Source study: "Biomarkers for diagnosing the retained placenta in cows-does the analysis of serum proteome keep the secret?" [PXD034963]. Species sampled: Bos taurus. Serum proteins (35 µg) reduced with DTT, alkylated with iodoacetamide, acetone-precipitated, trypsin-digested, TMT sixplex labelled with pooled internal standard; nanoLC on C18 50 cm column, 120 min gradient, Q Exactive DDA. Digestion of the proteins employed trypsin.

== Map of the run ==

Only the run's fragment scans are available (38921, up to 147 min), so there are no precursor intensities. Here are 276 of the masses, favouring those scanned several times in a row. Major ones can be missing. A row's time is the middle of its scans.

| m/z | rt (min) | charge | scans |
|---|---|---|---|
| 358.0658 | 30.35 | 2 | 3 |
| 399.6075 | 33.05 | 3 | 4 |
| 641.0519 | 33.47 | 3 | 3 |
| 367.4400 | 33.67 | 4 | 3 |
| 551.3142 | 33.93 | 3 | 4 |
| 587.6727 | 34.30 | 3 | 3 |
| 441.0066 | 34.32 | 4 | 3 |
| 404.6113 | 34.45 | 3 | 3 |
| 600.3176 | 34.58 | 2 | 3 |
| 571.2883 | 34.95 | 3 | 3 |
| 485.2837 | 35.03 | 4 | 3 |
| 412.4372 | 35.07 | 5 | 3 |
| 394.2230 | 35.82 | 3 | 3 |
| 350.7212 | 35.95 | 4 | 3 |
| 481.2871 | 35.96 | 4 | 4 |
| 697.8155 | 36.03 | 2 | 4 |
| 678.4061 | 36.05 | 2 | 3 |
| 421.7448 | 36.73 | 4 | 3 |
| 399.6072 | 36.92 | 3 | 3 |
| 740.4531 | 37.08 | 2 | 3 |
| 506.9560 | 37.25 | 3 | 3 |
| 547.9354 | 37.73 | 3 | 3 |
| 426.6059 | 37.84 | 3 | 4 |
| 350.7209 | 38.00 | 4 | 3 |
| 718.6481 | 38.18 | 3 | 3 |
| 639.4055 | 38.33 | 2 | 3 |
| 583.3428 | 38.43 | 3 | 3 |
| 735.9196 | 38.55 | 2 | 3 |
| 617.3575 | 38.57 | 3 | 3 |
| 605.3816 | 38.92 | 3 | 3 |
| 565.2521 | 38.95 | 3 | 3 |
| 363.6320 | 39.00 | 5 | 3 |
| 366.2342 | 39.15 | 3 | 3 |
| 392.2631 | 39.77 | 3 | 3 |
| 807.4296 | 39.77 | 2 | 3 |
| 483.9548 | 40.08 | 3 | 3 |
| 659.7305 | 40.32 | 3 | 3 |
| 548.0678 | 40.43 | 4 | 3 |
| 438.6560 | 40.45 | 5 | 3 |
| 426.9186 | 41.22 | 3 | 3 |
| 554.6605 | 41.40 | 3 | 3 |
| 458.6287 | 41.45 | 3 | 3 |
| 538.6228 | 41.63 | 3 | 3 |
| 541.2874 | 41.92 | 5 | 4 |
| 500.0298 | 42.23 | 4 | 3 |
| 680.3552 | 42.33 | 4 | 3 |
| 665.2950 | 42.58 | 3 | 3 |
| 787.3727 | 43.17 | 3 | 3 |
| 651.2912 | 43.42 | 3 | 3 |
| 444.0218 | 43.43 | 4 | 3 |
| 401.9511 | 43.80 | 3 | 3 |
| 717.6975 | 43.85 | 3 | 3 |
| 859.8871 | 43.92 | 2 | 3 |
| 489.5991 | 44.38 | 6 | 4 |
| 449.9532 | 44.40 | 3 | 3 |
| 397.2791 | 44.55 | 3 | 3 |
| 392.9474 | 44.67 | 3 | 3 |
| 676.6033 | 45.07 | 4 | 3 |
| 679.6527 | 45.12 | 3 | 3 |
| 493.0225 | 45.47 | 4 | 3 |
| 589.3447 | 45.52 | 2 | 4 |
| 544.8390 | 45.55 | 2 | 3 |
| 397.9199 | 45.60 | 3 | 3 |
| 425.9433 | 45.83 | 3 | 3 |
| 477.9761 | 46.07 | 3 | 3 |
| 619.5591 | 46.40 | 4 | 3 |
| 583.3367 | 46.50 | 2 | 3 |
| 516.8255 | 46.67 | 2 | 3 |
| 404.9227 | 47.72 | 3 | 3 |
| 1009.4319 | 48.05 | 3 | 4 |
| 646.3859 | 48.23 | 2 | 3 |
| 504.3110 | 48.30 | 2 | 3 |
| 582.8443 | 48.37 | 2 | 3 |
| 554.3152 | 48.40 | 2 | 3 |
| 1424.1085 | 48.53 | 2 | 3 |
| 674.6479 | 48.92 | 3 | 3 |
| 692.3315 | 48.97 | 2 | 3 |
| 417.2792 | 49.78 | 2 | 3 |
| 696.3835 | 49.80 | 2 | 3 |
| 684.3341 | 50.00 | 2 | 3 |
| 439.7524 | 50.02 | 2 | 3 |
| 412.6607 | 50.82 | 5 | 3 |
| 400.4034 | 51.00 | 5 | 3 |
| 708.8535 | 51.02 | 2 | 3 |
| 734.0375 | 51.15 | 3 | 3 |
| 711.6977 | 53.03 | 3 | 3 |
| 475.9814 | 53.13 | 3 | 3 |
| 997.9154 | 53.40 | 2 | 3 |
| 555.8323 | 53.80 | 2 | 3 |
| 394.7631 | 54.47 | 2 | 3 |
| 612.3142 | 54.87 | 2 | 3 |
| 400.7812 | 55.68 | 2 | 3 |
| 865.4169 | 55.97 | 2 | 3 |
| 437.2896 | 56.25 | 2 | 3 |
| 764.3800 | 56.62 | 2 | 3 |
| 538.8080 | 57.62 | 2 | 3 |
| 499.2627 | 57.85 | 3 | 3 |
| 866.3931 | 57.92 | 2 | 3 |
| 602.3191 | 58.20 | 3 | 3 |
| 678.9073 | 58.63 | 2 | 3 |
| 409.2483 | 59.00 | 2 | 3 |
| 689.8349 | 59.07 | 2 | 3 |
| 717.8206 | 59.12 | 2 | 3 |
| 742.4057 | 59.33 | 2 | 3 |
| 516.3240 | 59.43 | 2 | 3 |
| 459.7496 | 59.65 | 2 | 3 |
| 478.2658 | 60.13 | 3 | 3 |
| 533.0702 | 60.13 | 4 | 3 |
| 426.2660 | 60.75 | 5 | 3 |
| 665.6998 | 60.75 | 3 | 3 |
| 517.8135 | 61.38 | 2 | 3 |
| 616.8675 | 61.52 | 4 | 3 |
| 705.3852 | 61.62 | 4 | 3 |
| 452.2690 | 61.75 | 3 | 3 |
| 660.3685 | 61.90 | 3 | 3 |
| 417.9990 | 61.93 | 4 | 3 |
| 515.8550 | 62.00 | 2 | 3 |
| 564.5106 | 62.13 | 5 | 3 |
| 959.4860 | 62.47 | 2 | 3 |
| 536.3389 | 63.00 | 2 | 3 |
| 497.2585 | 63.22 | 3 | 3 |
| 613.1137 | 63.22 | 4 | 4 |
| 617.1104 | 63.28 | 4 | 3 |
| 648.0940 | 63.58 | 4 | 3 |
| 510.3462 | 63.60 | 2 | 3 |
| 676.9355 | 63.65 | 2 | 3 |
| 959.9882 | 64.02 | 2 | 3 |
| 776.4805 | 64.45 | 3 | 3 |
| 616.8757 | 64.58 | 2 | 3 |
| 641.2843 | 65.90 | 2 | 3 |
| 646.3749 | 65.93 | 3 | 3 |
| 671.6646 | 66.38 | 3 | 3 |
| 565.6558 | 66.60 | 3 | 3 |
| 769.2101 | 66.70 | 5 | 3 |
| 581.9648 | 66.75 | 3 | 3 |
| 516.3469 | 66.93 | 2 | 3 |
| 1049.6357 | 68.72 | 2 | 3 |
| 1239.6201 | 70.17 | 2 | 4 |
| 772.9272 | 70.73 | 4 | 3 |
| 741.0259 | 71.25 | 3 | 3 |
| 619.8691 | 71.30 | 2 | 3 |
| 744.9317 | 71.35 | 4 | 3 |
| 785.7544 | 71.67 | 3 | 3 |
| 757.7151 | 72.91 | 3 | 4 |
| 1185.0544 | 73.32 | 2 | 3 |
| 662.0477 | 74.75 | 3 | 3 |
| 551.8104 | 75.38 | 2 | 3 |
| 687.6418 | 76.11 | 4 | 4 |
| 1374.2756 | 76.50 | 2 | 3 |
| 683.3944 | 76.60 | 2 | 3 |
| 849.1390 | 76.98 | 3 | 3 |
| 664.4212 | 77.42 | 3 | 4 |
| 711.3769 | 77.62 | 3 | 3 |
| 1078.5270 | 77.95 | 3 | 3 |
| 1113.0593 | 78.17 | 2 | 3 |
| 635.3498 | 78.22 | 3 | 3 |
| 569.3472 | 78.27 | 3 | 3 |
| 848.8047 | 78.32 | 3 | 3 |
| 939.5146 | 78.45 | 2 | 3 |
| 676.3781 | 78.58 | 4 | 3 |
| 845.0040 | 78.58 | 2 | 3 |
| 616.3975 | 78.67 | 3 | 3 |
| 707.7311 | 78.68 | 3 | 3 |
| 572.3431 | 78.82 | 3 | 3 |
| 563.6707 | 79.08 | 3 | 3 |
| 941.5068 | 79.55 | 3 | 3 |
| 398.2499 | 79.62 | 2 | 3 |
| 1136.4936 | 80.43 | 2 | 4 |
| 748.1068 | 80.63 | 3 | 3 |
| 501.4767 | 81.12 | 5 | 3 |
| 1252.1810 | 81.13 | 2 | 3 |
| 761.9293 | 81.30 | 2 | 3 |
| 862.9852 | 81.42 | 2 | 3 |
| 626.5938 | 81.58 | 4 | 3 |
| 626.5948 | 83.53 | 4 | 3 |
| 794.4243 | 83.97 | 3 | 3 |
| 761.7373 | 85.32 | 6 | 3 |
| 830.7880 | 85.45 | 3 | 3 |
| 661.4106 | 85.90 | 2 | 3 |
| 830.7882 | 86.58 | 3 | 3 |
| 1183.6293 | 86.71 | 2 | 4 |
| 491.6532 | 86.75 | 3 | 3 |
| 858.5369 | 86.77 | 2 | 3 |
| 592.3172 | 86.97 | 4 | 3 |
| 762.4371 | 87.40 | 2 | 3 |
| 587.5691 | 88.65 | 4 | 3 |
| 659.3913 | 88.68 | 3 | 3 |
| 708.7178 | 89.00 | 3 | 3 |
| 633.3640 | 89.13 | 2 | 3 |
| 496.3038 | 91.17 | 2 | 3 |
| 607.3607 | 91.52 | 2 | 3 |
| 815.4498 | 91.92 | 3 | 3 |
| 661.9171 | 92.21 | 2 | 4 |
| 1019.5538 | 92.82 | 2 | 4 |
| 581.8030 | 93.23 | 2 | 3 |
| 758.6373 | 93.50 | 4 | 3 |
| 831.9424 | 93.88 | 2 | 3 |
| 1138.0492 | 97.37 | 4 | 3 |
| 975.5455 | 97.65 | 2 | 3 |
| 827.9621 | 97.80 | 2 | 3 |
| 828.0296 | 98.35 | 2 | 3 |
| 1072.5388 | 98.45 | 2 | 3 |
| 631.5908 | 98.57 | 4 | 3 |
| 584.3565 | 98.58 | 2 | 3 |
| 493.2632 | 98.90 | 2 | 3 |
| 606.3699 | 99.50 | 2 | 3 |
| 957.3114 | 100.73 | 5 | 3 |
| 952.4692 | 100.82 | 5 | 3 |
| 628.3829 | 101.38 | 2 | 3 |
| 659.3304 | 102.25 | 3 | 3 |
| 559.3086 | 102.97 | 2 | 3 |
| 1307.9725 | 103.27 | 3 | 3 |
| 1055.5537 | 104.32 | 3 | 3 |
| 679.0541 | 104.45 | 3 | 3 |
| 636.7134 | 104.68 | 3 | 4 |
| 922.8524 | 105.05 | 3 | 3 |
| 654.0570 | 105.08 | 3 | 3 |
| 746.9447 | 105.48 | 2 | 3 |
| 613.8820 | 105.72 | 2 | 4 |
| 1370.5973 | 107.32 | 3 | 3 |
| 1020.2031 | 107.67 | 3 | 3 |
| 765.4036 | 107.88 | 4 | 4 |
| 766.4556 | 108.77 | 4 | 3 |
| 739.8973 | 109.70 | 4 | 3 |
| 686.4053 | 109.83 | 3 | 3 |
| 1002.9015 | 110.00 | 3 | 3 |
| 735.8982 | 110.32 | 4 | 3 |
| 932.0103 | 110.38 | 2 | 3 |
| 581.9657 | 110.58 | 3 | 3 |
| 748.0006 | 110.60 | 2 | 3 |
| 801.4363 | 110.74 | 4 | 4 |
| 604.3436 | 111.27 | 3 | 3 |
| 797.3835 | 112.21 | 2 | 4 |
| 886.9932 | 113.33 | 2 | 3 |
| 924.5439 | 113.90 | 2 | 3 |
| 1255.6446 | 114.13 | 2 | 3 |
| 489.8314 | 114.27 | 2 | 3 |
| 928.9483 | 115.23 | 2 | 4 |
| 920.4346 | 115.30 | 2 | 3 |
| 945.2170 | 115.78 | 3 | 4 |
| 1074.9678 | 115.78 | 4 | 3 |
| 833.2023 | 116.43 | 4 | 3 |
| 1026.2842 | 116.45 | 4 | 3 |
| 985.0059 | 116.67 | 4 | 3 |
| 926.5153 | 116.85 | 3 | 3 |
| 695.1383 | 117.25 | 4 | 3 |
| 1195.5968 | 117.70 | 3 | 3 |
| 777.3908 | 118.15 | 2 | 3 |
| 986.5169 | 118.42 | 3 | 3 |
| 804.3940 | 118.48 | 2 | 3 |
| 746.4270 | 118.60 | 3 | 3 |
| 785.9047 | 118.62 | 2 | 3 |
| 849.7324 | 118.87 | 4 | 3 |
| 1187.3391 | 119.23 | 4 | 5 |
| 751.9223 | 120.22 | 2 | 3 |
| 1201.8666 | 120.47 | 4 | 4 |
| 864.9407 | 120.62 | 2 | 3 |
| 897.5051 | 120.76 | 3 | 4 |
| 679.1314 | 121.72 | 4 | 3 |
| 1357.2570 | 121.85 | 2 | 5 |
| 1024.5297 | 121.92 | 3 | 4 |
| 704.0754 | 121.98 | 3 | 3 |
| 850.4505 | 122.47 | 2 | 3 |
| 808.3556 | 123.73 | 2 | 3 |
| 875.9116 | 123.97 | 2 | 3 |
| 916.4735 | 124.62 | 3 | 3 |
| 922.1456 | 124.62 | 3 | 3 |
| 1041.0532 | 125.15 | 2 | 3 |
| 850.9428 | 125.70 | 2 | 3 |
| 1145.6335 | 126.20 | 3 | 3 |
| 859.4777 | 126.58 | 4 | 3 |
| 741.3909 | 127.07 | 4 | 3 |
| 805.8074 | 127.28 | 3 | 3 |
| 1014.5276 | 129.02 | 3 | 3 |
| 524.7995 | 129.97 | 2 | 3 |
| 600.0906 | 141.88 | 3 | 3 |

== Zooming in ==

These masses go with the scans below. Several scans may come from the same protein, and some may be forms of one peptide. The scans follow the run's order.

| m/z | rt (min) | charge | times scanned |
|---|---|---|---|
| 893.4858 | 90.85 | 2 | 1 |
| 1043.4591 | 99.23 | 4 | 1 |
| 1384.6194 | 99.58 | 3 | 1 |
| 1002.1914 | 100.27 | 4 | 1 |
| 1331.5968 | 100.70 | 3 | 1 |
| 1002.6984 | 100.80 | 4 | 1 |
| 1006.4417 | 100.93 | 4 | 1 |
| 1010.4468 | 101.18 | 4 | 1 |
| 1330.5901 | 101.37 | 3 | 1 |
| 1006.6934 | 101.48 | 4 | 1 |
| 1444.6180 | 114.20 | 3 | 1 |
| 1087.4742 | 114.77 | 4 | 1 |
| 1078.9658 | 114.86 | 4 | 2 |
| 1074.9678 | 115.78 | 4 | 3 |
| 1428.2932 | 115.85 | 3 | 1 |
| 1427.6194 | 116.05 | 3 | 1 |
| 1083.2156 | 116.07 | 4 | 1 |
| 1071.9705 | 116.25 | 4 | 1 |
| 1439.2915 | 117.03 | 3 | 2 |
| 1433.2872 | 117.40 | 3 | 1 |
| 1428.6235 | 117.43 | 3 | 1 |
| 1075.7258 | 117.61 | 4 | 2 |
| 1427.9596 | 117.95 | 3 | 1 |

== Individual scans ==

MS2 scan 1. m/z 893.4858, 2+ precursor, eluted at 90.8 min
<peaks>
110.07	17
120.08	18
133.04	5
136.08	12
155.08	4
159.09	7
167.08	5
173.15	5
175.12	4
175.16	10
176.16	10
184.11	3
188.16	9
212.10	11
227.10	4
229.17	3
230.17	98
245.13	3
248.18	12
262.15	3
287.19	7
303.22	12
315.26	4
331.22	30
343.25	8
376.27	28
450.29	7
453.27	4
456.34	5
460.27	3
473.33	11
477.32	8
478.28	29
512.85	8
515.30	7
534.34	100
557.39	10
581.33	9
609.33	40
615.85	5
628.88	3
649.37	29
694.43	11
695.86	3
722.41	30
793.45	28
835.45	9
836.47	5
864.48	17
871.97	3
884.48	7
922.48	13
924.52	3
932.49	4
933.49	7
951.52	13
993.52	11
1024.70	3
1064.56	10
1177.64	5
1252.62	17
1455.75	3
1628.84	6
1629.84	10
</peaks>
Putative peptide: [+229.1629]-TFMLAASWN[+0.9840]GTK[+229.1629] (high, 99%)
Fragment matches:
376.27	y1
477.32	y2
534.34	y3
649.37	y4
835.45	y5
922.48	y6
993.52	y7
1064.56	y8
1177.64	y9
1455.75	y11
331.22	b1
478.28	b2
609.33	b3
722.41	b4
793.45	b5
864.48	b6
951.52	b7
1252.62	b9
460.27	b2-18
303.22	a1
450.29	a2
581.33	a3
884.48	parent-18(2+)
245.13	internal-ML
120.08	immonium F
159.09	immonium W
230.17	tag ion

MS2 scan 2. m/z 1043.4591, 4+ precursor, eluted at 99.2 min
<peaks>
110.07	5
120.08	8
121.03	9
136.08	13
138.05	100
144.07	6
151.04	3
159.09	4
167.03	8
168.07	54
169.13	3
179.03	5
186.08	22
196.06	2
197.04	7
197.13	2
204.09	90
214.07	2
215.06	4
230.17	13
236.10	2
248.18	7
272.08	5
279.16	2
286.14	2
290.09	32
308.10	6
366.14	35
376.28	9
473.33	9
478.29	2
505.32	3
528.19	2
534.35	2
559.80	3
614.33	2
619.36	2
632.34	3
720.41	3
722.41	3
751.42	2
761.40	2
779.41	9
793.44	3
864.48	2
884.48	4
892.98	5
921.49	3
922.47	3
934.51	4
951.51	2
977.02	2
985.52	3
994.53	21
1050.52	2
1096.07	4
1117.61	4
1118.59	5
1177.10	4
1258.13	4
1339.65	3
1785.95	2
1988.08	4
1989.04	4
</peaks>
Putative peptide: [+229.1629]-TFMLAASWNGTK[+229.1629] carrying about 2385 Da of N-glycan of unsettled composition, taking the precursor as the M+1 isotope peak (fairly high, 90%)
Fragment matches:
376.28	y1
534.35	y3
921.49	y6
478.29	b2
722.41	b4
793.44	b5
864.48	b6
951.51	b7
138.05	HexNAc fragment
144.07	HexNAc fragment
168.07	HexNAc-2H2O
186.08	HexNAc-H2O
204.09	HexNAc
366.14	HexHexNAc
528.19	Hex2HexNAc
892.98	Y0(2+)
994.53	Y1(2+)
1096.07	Y2(2+)
1177.10	Y3(2+)
1258.13	Y4(2+)
1988.08	Y1
120.08	immonium F
159.09	immonium W
230.17	tag ion

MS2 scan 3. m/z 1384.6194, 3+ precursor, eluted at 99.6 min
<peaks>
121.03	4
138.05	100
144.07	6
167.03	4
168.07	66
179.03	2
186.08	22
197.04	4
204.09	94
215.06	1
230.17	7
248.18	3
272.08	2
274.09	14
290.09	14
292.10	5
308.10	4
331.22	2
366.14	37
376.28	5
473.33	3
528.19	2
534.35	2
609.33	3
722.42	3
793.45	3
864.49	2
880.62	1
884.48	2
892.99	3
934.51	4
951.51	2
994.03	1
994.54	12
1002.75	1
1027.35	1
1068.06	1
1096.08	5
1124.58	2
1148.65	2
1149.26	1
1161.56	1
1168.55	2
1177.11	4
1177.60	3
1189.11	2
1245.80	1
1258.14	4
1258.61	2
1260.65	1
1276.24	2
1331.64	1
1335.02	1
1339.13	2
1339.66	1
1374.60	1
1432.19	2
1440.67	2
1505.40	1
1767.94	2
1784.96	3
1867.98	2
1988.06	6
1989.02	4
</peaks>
Putative peptide: [+229.1629]-TFMLAASWNGTK[+229.1629] plus an N-glycan near 2367 Da; its composition is open (fairly high, 90%)
Fragment matches:
376.28	y1
534.35	y3
331.22	b1
609.33	b3
722.42	b4
793.45	b5
864.49	b6
951.51	b7
138.05	HexNAc fragment
144.07	HexNAc fragment
168.07	HexNAc-2H2O
186.08	HexNAc-H2O
204.09	HexNAc
274.09	NeuAc-H2O
292.10	NeuAc
366.14	HexHexNAc
528.19	Hex2HexNAc
892.99	Y0(2+)
994.54	Y1(2+)
1096.08	Y2(2+)
1258.14	Y4(2+)
1988.06	Y1
230.17	tag ion

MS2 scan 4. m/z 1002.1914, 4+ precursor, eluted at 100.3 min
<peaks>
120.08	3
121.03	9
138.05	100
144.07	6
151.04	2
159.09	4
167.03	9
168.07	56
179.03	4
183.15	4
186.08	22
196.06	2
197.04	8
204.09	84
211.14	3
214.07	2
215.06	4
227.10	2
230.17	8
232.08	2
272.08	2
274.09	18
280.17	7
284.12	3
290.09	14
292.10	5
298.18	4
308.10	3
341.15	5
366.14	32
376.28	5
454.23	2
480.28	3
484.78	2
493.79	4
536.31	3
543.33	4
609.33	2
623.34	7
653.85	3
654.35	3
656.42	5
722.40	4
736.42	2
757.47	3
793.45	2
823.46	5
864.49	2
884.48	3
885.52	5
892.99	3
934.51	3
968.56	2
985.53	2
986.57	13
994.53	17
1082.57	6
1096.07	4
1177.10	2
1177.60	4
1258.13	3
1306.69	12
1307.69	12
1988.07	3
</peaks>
Putative peptide: [+229.1629]-TFMLAASWN[+2220.7674]GTK[+229.1629] (fairly high, 90%)
Fragment matches:
376.28	y1
1307.69	y10
654.35	y10(2+)
609.33	b3
722.40	b4
793.45	b5
864.49	b6
138.05	HexNAc fragment
144.07	HexNAc fragment
168.07	HexNAc-2H2O
186.08	HexNAc-H2O
204.09	HexNAc
274.09	NeuAc-H2O
290.09	NeuGc-H2O
292.10	NeuAc
308.10	NeuGc
366.14	HexHexNAc
892.99	Y0(2+)
994.53	Y1(2+)
1096.07	Y2(2+)
1177.10	Y3(2+)
1258.13	Y4(2+)
1988.07	Y1
120.08	immonium F
159.09	immonium W
230.17	tag ion
1177.60	Y3(2+) isotope

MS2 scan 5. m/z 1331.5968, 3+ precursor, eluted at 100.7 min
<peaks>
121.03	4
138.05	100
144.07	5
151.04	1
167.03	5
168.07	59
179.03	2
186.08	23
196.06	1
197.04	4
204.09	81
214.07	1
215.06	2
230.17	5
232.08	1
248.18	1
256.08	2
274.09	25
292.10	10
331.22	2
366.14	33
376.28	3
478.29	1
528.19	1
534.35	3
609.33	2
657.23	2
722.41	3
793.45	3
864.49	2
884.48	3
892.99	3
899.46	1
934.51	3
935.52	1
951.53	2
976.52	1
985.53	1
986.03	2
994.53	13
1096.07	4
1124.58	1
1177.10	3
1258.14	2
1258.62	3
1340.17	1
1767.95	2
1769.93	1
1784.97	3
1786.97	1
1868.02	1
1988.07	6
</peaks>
Putative peptide: [+229.1629]-TFMLAASWNGTK[+229.1629] carrying about 2206 Da of N-glycan of unsettled composition, taking the precursor as the M+2 isotope peak (fairly high, 90%)
Fragment matches:
376.28	y1
534.35	y3
331.22	b1
478.29	b2
609.33	b3
722.41	b4
793.45	b5
864.49	b6
138.05	HexNAc fragment
144.07	HexNAc fragment
168.07	HexNAc-2H2O
186.08	HexNAc-H2O
204.09	HexNAc
274.09	NeuAc-H2O
292.10	NeuAc
366.14	HexHexNAc
528.19	Hex2HexNAc
657.23	HexHexNAcNeuAc
892.99	Y0(2+)
994.53	Y1(2+)
1096.07	Y2(2+)
1177.10	Y3(2+)
1784.97	Y0
1988.07	Y1
230.17	tag ion

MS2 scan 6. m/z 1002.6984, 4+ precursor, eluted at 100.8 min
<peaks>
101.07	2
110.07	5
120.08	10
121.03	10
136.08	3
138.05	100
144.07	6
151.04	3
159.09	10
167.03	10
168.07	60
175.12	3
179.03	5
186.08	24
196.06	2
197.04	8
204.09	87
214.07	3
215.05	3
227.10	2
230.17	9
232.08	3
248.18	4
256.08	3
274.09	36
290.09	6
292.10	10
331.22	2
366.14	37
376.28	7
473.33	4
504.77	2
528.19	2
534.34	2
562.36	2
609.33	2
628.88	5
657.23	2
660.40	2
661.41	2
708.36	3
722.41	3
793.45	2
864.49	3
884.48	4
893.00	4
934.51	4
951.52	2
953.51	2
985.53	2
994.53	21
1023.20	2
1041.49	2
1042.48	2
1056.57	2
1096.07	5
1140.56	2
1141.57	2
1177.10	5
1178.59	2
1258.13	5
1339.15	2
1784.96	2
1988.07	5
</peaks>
Putative peptide: [+229.1629]-TFMLAASWN[+2220.7674]GTK[+229.1629] isolated at M+2 (fairly high, 90%)
Fragment matches:
376.28	y1
534.34	y3
331.22	b1
609.33	b3
722.41	b4
793.45	b5
864.49	b6
951.52	b7
138.05	HexNAc fragment
144.07	HexNAc fragment
168.07	HexNAc-2H2O
186.08	HexNAc-H2O
204.09	HexNAc
274.09	NeuAc-H2O
290.09	NeuGc-H2O
292.10	NeuAc
366.14	HexHexNAc
528.19	Hex2HexNAc
657.23	HexHexNAcNeuAc
893.00	Y0(2+)
994.53	Y1(2+)
1096.07	Y2(2+)
1177.10	Y3(2+)
1258.13	Y4(2+)
1339.15	Y5(2+)
1988.07	Y1
120.08	immonium F
159.09	immonium W
230.17	tag ion

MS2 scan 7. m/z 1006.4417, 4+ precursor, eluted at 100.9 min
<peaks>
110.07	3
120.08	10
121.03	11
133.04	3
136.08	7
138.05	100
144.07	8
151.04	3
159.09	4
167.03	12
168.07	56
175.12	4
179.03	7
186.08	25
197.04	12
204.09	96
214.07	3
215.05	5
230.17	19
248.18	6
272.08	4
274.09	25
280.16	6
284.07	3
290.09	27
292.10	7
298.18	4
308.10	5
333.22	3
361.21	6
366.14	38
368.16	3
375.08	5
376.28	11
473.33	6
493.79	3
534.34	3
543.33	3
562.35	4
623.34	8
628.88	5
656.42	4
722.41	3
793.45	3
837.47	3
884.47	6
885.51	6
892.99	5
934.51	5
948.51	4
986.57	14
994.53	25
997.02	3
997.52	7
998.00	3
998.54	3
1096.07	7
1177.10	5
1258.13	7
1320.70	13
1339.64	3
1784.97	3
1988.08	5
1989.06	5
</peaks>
Putative peptide: [+229.1629]-TFMLAASWNGTK[+229.1629] carrying about 2238 Da of N-glycan of unsettled composition (fairly high, 90%)
Fragment matches:
376.28	y1
534.34	y3
722.41	b4
793.45	b5
138.05	HexNAc fragment
144.07	HexNAc fragment
168.07	HexNAc-2H2O
186.08	HexNAc-H2O
204.09	HexNAc
274.09	NeuAc-H2O
292.10	NeuAc
366.14	HexHexNAc
892.99	Y0(2+)
994.53	Y1(2+)
1096.07	Y2(2+)
1177.10	Y3(2+)
1258.13	Y4(2+)
1784.97	Y0
1988.08	Y1
120.08	immonium F
159.09	immonium W
230.17	tag ion

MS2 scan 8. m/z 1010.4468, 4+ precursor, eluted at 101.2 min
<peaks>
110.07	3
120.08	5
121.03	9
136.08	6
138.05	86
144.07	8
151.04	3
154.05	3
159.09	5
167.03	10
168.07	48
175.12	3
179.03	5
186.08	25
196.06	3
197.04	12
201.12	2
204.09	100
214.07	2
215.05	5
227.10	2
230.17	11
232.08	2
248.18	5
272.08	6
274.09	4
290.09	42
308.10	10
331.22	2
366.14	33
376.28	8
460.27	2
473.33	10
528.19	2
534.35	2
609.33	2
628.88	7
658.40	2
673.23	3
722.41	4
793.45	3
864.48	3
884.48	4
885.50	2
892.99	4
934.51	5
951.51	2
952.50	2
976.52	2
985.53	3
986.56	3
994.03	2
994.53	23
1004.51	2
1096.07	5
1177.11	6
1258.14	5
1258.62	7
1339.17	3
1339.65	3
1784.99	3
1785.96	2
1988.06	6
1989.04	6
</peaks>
Putative peptide: [+229.1629]-TFMLAASWNGTK[+229.1629] with an N-glycan of about 2254 Da, composition not settled (fairly high, 90%)
Fragment matches:
376.28	y1
534.35	y3
331.22	b1
609.33	b3
722.41	b4
793.45	b5
864.48	b6
951.51	b7
138.05	HexNAc fragment
144.07	HexNAc fragment
168.07	HexNAc-2H2O
186.08	HexNAc-H2O
204.09	HexNAc
290.09	NeuGc-H2O
308.10	NeuGc
366.14	HexHexNAc
528.19	Hex2HexNAc
892.99	Y0(2+)
994.53	Y1(2+)
1096.07	Y2(2+)
1177.11	Y3(2+)
1258.14	Y4(2+)
1339.17	Y5(2+)
1784.99	Y0
1988.06	Y1
120.08	immonium F
159.09	immonium W
230.17	tag ion

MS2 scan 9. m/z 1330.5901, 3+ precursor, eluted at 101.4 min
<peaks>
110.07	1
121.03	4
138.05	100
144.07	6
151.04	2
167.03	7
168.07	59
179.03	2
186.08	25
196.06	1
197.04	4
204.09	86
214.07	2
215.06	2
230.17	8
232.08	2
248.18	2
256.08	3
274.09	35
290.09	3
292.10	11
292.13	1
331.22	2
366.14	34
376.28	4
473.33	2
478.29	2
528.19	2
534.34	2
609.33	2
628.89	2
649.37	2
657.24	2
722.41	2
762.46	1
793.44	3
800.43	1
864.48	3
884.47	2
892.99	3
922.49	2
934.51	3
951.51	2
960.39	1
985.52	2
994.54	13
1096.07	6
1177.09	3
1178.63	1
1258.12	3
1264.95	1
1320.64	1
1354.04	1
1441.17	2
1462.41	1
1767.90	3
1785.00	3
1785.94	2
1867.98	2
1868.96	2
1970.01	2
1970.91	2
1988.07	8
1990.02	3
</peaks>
Putative peptide: [+229.1629]-TFMLAASWN[+2204.7724]GTK[+229.1629] (fairly high, 90%)
Fragment matches:
376.28	y1
534.34	y3
331.22	b1
478.29	b2
609.33	b3
722.41	b4
793.44	b5
864.48	b6
951.51	b7
138.05	HexNAc fragment
144.07	HexNAc fragment
168.07	HexNAc-2H2O
186.08	HexNAc-H2O
204.09	HexNAc
274.09	NeuAc-H2O
292.10	NeuAc
366.14	HexHexNAc
528.19	Hex2HexNAc
657.24	HexHexNAcNeuAc
892.99	Y0(2+)
994.54	Y1(2+)
1096.07	Y2(2+)
1177.09	Y3(2+)
1258.12	Y4(2+)
1988.07	Y1
230.17	tag ion

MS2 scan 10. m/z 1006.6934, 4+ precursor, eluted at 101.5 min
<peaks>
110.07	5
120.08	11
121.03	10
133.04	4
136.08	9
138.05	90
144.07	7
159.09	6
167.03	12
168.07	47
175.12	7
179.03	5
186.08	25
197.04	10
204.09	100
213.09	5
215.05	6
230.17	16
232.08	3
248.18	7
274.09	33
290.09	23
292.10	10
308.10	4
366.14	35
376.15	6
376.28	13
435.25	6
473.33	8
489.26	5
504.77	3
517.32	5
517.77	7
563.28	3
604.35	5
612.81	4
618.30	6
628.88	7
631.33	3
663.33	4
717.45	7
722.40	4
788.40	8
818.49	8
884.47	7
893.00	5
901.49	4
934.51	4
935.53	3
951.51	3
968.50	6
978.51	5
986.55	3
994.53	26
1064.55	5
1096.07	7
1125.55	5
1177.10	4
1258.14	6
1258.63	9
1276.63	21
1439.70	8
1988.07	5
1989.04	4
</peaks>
Putative peptide: [+229.1629]-TFMLAASWNGTK[+229.1629], glycosylated (about 2239 Da of glycan, composition uncertain) (fairly high, 90%)
Fragment matches:
376.28	y1
722.40	b4
951.51	b7
517.32	y3-17
138.05	HexNAc fragment
144.07	HexNAc fragment
168.07	HexNAc-2H2O
186.08	HexNAc-H2O
204.09	HexNAc
366.14	HexHexNAc
893.00	Y0(2+)
994.53	Y1(2+)
1096.07	Y2(2+)
1177.10	Y3(2+)
1258.14	Y4(2+)
1988.07	Y1
120.08	immonium F
159.09	immonium W
230.17	tag ion

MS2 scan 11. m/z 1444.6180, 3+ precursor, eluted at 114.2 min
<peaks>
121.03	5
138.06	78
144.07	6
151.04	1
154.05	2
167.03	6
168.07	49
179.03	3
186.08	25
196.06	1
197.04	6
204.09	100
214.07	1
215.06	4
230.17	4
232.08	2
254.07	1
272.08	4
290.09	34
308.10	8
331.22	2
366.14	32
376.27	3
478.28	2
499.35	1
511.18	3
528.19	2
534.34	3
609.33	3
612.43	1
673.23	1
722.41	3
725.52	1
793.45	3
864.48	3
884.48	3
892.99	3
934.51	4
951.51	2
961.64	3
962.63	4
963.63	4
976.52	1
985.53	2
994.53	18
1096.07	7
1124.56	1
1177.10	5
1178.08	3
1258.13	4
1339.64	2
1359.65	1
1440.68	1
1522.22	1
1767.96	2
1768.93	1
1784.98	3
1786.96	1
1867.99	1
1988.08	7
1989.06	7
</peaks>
Putative peptide: [+229.1629]-TFMLAASWNGTK[+229.1629] plus an N-glycan near 2545 Da; its composition is open, taking the precursor as the M+2 isotope peak (fairly high, 90%)
Fragment matches:
376.27	y1
534.34	y3
331.22	b1
478.28	b2
609.33	b3
722.41	b4
793.45	b5
864.48	b6
951.51	b7
138.06	HexNAc fragment
144.07	HexNAc fragment
168.07	HexNAc-2H2O
186.08	HexNAc-H2O
204.09	HexNAc
290.09	NeuGc-H2O
308.10	NeuGc
366.14	HexHexNAc
528.19	Hex2HexNAc
892.99	Y0(2+)
994.53	Y1(2+)
1096.07	Y2(2+)
1177.10	Y3(2+)
1784.98	Y0
230.17	tag ion

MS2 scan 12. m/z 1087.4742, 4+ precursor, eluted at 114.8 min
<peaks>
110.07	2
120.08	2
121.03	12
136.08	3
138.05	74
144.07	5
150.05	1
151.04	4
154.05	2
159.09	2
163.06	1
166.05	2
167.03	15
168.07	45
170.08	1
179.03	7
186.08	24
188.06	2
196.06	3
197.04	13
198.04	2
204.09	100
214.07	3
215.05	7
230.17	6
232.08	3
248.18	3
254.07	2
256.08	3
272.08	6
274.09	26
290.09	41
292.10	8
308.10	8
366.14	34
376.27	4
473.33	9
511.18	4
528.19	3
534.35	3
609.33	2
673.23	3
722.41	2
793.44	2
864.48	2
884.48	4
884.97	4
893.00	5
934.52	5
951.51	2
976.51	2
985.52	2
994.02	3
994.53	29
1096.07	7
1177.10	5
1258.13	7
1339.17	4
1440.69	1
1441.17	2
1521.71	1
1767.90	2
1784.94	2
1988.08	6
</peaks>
Putative peptide: [+229.1629]-TFMLAASWNGTK[+229.1629] carrying about 2561 Da of N-glycan of unsettled composition, taking the precursor as the M+1 isotope peak (fairly high, 90%)
Fragment matches:
376.27	y1
534.35	y3
609.33	b3
722.41	b4
793.44	b5
864.48	b6
951.51	b7
138.05	HexNAc fragment
144.07	HexNAc fragment
168.07	HexNAc-2H2O
186.08	HexNAc-H2O
204.09	HexNAc
290.09	NeuGc-H2O
308.10	NeuGc
366.14	HexHexNAc
528.19	Hex2HexNAc
893.00	Y0(2+)
994.53	Y1(2+)
1096.07	Y2(2+)
1177.10	Y3(2+)
1258.13	Y4(2+)
1339.17	Y5(2+)
1784.94	Y0
1988.08	Y1
120.08	immonium F
159.09	immonium W
230.17	tag ion

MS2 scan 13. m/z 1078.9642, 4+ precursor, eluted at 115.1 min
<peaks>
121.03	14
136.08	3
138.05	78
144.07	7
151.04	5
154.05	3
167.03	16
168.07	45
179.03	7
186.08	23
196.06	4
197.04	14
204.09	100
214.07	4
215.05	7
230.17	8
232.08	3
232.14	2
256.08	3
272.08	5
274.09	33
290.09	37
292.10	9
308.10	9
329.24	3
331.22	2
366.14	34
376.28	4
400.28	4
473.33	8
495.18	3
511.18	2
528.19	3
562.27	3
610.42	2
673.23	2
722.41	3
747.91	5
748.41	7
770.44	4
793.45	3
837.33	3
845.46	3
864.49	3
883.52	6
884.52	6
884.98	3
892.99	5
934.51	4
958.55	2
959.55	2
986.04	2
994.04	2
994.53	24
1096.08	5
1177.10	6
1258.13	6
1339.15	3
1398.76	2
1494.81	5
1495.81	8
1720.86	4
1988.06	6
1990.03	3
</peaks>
Putative peptide: [+229.1629]-TFMLAASWN[+2527.8577]GTK[+229.1629] (fairly high, 90%)
Fragment matches:
376.28	y1
331.22	b1
722.41	b4
793.45	b5
864.49	b6
138.05	HexNAc fragment
144.07	HexNAc fragment
168.07	HexNAc-2H2O
186.08	HexNAc-H2O
204.09	HexNAc
274.09	NeuAc-H2O
290.09	NeuGc-H2O
292.10	NeuAc
308.10	NeuGc
366.14	HexHexNAc
528.19	Hex2HexNAc
892.99	Y0(2+)
994.53	Y1(2+)
1096.08	Y2(2+)
1177.10	Y3(2+)
1258.13	Y4(2+)
1339.15	Y5(2+)
1988.06	Y1
230.17	tag ion

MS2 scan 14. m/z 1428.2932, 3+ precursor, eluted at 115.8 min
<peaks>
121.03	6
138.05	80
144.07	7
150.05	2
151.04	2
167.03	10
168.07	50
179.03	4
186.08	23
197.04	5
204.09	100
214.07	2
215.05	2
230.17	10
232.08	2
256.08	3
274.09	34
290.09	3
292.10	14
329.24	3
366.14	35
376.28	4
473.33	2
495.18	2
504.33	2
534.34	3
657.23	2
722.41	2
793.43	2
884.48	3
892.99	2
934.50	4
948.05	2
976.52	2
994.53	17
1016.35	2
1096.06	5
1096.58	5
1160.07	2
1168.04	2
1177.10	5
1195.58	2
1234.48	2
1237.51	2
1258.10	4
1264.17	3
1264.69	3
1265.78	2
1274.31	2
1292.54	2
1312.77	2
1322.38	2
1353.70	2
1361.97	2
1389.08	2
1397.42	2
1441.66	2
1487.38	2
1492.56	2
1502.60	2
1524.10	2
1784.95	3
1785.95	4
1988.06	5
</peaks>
Putative peptide: [+229.1629]-TFMLAASWNGTK[+229.1629], glycosylated (about 2498 Da of glycan, composition uncertain) (fairly high, 90%)
Fragment matches:
376.28	y1
534.34	y3
722.41	b4
138.05	HexNAc fragment
144.07	HexNAc fragment
168.07	HexNAc-2H2O
186.08	HexNAc-H2O
204.09	HexNAc
290.09	NeuGc-H2O
366.14	HexHexNAc
892.99	Y0(2+)
994.53	Y1(2+)
1096.06	Y2(2+)
1177.10	Y3(2+)
1258.10	Y4(2+)
1784.95	Y0
1988.06	Y1
230.17	tag ion
1785.95	Y0 isotope

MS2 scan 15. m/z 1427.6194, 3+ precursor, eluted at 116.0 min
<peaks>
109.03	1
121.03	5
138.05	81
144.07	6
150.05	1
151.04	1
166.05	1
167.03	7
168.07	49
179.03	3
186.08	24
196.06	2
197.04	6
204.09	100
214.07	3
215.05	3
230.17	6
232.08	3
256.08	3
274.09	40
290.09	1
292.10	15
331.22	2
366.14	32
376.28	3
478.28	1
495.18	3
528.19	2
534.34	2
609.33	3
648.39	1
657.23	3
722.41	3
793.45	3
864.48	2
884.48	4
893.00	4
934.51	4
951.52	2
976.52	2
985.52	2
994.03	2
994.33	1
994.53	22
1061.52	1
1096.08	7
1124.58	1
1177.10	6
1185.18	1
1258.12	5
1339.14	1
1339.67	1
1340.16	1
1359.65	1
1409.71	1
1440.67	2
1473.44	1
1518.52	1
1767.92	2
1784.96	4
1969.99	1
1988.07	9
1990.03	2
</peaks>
Putative peptide: [+229.1629]-TFMLAASWN[+2495.8679]GTK[+229.1629] (fairly high, 90%)
Fragment matches:
376.28	y1
534.34	y3
648.39	y4
331.22	b1
478.28	b2
609.33	b3
722.41	b4
793.45	b5
864.48	b6
951.52	b7
1409.71	b11
138.05	HexNAc fragment
144.07	HexNAc fragment
168.07	HexNAc-2H2O
186.08	HexNAc-H2O
204.09	HexNAc
274.09	NeuAc-H2O
292.10	NeuAc
366.14	HexHexNAc
528.19	Hex2HexNAc
657.23	HexHexNAcNeuAc
893.00	Y0(2+)
994.53	Y1(2+)
1096.08	Y2(2+)
1177.10	Y3(2+)
1258.12	Y4(2+)
1339.14	Y5(2+)
1784.96	Y0
1988.07	Y1
230.17	tag ion

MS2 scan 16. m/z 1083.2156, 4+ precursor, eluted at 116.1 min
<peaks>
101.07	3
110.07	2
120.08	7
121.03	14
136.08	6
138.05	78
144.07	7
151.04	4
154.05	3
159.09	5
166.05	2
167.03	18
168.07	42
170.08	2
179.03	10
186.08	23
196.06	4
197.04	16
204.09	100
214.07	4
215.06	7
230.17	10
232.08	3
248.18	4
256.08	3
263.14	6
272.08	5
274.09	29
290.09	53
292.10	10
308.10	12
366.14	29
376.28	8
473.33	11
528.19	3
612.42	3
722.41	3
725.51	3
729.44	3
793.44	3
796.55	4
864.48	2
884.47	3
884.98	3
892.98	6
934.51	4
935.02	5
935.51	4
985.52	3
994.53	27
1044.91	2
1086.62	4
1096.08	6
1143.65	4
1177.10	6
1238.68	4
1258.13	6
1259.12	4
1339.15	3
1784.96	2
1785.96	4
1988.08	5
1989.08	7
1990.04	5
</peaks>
Putative peptide: [+229.1629]-TFMLAASWN[+2544.8730]GTK[+229.1629] (fairly high, 90%)
Fragment matches:
376.28	y1
722.41	b4
793.44	b5
864.48	b6
138.05	HexNAc fragment
144.07	HexNAc fragment
168.07	HexNAc-2H2O
186.08	HexNAc-H2O
204.09	HexNAc
274.09	NeuAc-H2O
290.09	NeuGc-H2O
292.10	NeuAc
308.10	NeuGc
366.14	HexHexNAc
528.19	Hex2HexNAc
892.98	Y0(2+)
994.53	Y1(2+)
1096.08	Y2(2+)
1177.10	Y3(2+)
1258.13	Y4(2+)
1339.15	Y5(2+)
1784.96	Y0
1988.08	Y1
120.08	immonium F
159.09	immonium W
230.17	tag ion
1785.96	Y0 isotope
1989.08	Y1 isotope

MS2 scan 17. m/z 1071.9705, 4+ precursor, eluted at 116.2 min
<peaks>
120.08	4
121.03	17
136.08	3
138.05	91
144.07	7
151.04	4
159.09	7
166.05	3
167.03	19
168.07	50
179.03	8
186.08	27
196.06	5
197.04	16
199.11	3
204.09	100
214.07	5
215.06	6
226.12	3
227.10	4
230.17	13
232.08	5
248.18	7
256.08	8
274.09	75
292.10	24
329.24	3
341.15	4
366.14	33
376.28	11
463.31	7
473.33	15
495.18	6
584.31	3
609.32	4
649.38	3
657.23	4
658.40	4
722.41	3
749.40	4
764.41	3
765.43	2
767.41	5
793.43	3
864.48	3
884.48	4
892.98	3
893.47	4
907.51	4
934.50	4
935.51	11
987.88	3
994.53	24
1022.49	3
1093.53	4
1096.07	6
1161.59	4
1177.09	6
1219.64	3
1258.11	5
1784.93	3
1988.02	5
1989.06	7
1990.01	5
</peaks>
Putative peptide: [+229.1629]-TFMLAASWNGTK[+229.1629] carrying about 2499 Da of N-glycan of unsettled composition, taking the precursor as the M+1 isotope peak (fairly high, 90%)
Fragment matches:
376.28	y1
609.32	b3
722.41	b4
793.43	b5
864.48	b6
138.05	HexNAc fragment
144.07	HexNAc fragment
168.07	HexNAc-2H2O
186.08	HexNAc-H2O
204.09	HexNAc
366.14	HexHexNAc
892.98	Y0(2+)
994.53	Y1(2+)
1096.07	Y2(2+)
1177.09	Y3(2+)
1258.11	Y4(2+)
120.08	immonium F
159.09	immonium W
230.17	tag ion

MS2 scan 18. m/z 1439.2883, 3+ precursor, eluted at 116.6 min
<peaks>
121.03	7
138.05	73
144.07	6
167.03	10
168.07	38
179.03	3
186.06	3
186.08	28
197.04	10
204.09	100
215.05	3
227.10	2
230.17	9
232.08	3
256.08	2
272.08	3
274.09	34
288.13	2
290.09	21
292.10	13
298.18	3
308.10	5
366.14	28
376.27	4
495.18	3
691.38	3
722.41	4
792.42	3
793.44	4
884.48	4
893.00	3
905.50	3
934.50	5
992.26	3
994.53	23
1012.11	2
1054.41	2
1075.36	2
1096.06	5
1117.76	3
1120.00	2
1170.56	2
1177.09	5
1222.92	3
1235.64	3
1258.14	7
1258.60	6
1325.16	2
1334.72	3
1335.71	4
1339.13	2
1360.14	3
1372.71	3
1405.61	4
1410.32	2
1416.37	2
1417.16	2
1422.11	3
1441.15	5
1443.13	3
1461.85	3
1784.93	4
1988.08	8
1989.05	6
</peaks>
Putative peptide: [+229.1629]-TFMLAASWNGTK[+229.1629], glycosylated (about 2530 Da of glycan, composition uncertain), taking the precursor as the M+1 isotope peak (fairly high, 90%)
Fragment matches:
376.27	y1
722.41	b4
793.44	b5
138.05	HexNAc fragment
144.07	HexNAc fragment
168.07	HexNAc-2H2O
186.08	HexNAc-H2O
204.09	HexNAc
274.09	NeuAc-H2O
292.10	NeuAc
366.14	HexHexNAc
893.00	Y0(2+)
994.53	Y1(2+)
1096.06	Y2(2+)
1177.09	Y3(2+)
1258.14	Y4(2+)
1339.13	Y5(2+)
1988.08	Y1
230.17	tag ion

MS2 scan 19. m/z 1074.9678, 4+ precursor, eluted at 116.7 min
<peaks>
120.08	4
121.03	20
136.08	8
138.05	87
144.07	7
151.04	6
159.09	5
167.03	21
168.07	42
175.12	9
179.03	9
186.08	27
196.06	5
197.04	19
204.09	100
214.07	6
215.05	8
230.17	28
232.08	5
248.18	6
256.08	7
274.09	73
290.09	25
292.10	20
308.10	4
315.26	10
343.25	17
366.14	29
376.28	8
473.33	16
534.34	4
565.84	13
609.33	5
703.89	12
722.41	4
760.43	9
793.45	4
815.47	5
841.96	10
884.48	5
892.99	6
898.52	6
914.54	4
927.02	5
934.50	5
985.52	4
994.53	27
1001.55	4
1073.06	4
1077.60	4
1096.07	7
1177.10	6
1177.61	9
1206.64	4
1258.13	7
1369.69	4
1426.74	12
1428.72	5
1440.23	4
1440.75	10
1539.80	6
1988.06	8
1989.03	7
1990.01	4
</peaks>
Putative peptide: [+229.1629]-TFMLAASWN[+2511.8628]GTK[+229.1629] (fairly high, 90%)
Fragment matches:
376.28	y1
534.34	y3
609.33	b3
722.41	b4
793.45	b5
138.05	HexNAc fragment
144.07	HexNAc fragment
168.07	HexNAc-2H2O
186.08	HexNAc-H2O
204.09	HexNAc
274.09	NeuAc-H2O
290.09	NeuGc-H2O
292.10	NeuAc
308.10	NeuGc
366.14	HexHexNAc
892.99	Y0(2+)
994.53	Y1(2+)
1096.07	Y2(2+)
1177.10	Y3(2+)
1258.13	Y4(2+)
1988.06	Y1
120.08	immonium F
159.09	immonium W
230.17	tag ion
1177.61	Y3(2+) isotope

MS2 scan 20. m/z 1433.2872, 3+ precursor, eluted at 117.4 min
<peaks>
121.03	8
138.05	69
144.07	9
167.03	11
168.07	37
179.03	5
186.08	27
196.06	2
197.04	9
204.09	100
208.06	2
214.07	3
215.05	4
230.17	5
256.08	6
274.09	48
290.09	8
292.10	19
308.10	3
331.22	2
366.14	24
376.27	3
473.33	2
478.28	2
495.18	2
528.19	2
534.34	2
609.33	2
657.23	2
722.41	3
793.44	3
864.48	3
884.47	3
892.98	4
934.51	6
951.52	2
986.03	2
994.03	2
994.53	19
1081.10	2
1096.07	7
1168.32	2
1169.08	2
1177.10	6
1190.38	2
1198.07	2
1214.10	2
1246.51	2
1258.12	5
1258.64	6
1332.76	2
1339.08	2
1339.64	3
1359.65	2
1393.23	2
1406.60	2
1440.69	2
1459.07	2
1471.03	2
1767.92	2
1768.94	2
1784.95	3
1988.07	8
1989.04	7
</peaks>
Putative peptide: [+229.1629]-TFMLAASWN[+2511.8628]GTK[+229.1629] isolated at M+1 (fairly high, 90%)
Fragment matches:
376.27	y1
534.34	y3
331.22	b1
478.28	b2
609.33	b3
722.41	b4
793.44	b5
864.48	b6
951.52	b7
138.05	HexNAc fragment
144.07	HexNAc fragment
168.07	HexNAc-2H2O
186.08	HexNAc-H2O
204.09	HexNAc
274.09	NeuAc-H2O
290.09	NeuGc-H2O
292.10	NeuAc
308.10	NeuGc
366.14	HexHexNAc
528.19	Hex2HexNAc
657.23	HexHexNAcNeuAc
892.98	Y0(2+)
994.53	Y1(2+)
1096.07	Y2(2+)
1177.10	Y3(2+)
1258.12	Y4(2+)
1784.95	Y0
1988.07	Y1
230.17	tag ion

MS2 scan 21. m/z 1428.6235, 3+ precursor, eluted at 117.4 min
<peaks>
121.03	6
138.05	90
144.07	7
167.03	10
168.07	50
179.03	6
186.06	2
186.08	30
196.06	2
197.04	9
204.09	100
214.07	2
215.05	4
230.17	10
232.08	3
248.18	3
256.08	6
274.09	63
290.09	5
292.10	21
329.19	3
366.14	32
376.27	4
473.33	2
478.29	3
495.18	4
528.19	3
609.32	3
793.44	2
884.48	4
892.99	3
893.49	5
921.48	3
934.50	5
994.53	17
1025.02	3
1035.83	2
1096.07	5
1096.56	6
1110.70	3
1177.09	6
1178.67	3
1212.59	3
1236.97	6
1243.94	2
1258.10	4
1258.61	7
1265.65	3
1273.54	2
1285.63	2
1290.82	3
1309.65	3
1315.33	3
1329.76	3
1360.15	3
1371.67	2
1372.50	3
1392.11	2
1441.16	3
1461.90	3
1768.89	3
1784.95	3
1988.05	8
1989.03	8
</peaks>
Putative peptide: [+229.1629]-TFMLAASWNGTK[+229.1629] carrying about 2499 Da of N-glycan of unsettled composition (fairly high, 90%)
Fragment matches:
376.27	y1
478.29	b2
609.32	b3
793.44	b5
138.05	HexNAc fragment
144.07	HexNAc fragment
168.07	HexNAc-2H2O
186.08	HexNAc-H2O
204.09	HexNAc
366.14	HexHexNAc
528.19	Hex2HexNAc
892.99	Y0(2+)
994.53	Y1(2+)
1096.07	Y2(2+)
1177.09	Y3(2+)
1988.05	Y1
230.17	tag ion
893.49	Y0(2+) isotope

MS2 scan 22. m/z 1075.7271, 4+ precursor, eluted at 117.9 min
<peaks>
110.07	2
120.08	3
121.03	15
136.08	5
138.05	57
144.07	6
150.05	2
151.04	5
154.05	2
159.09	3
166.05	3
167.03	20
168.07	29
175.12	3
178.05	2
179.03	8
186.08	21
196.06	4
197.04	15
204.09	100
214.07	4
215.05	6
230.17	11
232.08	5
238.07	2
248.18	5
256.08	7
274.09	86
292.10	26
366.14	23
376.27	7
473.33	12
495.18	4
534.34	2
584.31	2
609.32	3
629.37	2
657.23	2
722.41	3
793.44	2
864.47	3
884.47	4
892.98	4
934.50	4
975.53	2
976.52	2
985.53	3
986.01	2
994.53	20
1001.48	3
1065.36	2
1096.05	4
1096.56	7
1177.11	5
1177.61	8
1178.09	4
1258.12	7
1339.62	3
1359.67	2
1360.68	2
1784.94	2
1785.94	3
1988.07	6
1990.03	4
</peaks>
Putative peptide: [+229.1629]-TFMLAASWNGTK[+229.1629] plus an N-glycan near 2515 Da; its composition is open (fairly high, 90%)
Fragment matches:
376.27	y1
534.34	y3
609.32	b3
722.41	b4
793.44	b5
864.47	b6
138.05	HexNAc fragment
144.07	HexNAc fragment
168.07	HexNAc-2H2O
186.08	HexNAc-H2O
204.09	HexNAc
366.14	HexHexNAc
892.98	Y0(2+)
994.53	Y1(2+)
1096.05	Y2(2+)
1258.12	Y4(2+)
1988.07	Y1
120.08	immonium F
159.09	immonium W
230.17	tag ion
1096.56	Y2(2+) isotope

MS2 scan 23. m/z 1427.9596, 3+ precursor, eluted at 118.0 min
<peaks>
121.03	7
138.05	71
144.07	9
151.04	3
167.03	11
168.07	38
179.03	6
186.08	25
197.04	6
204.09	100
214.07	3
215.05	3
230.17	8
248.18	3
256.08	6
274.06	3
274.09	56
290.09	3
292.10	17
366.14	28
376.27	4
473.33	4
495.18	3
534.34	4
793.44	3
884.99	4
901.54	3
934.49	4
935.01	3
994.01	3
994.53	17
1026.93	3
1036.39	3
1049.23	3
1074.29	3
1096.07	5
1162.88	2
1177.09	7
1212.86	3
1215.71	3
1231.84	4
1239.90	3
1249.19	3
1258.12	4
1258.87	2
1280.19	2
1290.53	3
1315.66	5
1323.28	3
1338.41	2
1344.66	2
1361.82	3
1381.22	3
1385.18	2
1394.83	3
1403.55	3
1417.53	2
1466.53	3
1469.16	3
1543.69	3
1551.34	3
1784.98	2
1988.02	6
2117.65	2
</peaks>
Putative peptide: [+229.1629]-TFMLAASWN[+2495.8679]GTK[+229.1629] isolated at M+1 (fairly high, 90%)
Fragment matches:
376.27	y1
534.34	y3
793.44	b5
138.05	HexNAc fragment
144.07	HexNAc fragment
168.07	HexNAc-2H2O
186.08	HexNAc-H2O
204.09	HexNAc
274.09	NeuAc-H2O
292.10	NeuAc
366.14	HexHexNAc
994.53	Y1(2+)
1096.07	Y2(2+)
1177.09	Y3(2+)
1258.12	Y4(2+)
1784.98	Y0
1988.02	Y1
230.17	tag ion

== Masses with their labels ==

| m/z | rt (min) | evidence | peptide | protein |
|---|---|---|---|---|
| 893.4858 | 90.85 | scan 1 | [+229.1629]-TFMLAASWN[+0.9840]GTK[+229.1629] | ORM1 |
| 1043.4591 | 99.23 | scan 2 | [+229.1629]-TFMLAASWNGTK[+229.1629] plus an N-glycan near 2385 Da; its composition is open, taking the precursor as the M+1 isotope peak | ORM1 |
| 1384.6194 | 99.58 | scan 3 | [+229.1629]-TFMLAASWNGTK[+229.1629] with an N-glycan of about 2367 Da, composition not settled | ORM1 |
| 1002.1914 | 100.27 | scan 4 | [+229.1629]-TFMLAASWN[+2220.7674]GTK[+229.1629] | ORM1 |
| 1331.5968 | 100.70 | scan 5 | [+229.1629]-TFMLAASWNGTK[+229.1629] carrying about 2206 Da of N-glycan of unsettled composition, taking the precursor as the M+2 isotope peak | ORM1 |
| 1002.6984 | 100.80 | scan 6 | [+229.1629]-TFMLAASWN[+2220.7674]GTK[+229.1629] isolated at M+2 | ORM1 |
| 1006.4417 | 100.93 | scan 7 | [+229.1629]-TFMLAASWNGTK[+229.1629] with an N-glycan of about 2238 Da, composition not settled | ORM1 |
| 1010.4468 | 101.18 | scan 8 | [+229.1629]-TFMLAASWNGTK[+229.1629] plus an N-glycan near 2254 Da; its composition is open | ORM1 |
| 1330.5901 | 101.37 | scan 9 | [+229.1629]-TFMLAASWN[+2204.7724]GTK[+229.1629] | ORM1 |
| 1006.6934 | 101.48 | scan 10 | [+229.1629]-TFMLAASWNGTK[+229.1629] with an N-glycan of about 2239 Da, composition not settled | ORM1 |
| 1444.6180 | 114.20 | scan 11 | [+229.1629]-TFMLAASWNGTK[+229.1629] with an N-glycan of about 2545 Da, composition not settled, taking the precursor as the M+2 isotope peak | ORM1 |
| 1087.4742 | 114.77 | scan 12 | [+229.1629]-TFMLAASWNGTK[+229.1629] plus an N-glycan near 2561 Da; its composition is open, taking the precursor as the M+1 isotope peak | ORM1 |
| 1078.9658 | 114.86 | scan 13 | [+229.1629]-TFMLAASWN[+2527.8577]GTK[+229.1629] | ORM1 |
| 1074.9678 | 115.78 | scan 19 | [+229.1629]-TFMLAASWN[+2511.8628]GTK[+229.1629] | ORM1 |
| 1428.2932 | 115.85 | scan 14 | [+229.1629]-TFMLAASWNGTK[+229.1629] plus an N-glycan near 2498 Da; its composition is open | ORM1 |
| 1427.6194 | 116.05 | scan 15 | [+229.1629]-TFMLAASWN[+2495.8679]GTK[+229.1629] | ORM1 |
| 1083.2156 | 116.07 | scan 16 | [+229.1629]-TFMLAASWN[+2544.8730]GTK[+229.1629] | ORM1 |
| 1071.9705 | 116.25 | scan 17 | [+229.1629]-TFMLAASWNGTK[+229.1629] with an N-glycan of about 2499 Da, composition not settled, taking the precursor as the M+1 isotope peak | ORM1 |
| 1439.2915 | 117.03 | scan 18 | [+229.1629]-TFMLAASWNGTK[+229.1629] plus an N-glycan near 2530 Da; its composition is open, taking the precursor as the M+1 isotope peak | ORM1 |
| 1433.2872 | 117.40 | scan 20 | [+229.1629]-TFMLAASWN[+2511.8628]GTK[+229.1629] isolated at M+1 | ORM1 |
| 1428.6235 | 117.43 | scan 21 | [+229.1629]-TFMLAASWNGTK[+229.1629] with an N-glycan of about 2499 Da, composition not settled | ORM1 |
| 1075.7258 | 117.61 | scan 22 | [+229.1629]-TFMLAASWNGTK[+229.1629], glycosylated (about 2515 Da of glycan, composition uncertain) | ORM1 |
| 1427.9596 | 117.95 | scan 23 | [+229.1629]-TFMLAASWN[+2495.8679]GTK[+229.1629] isolated at M+1 | ORM1 |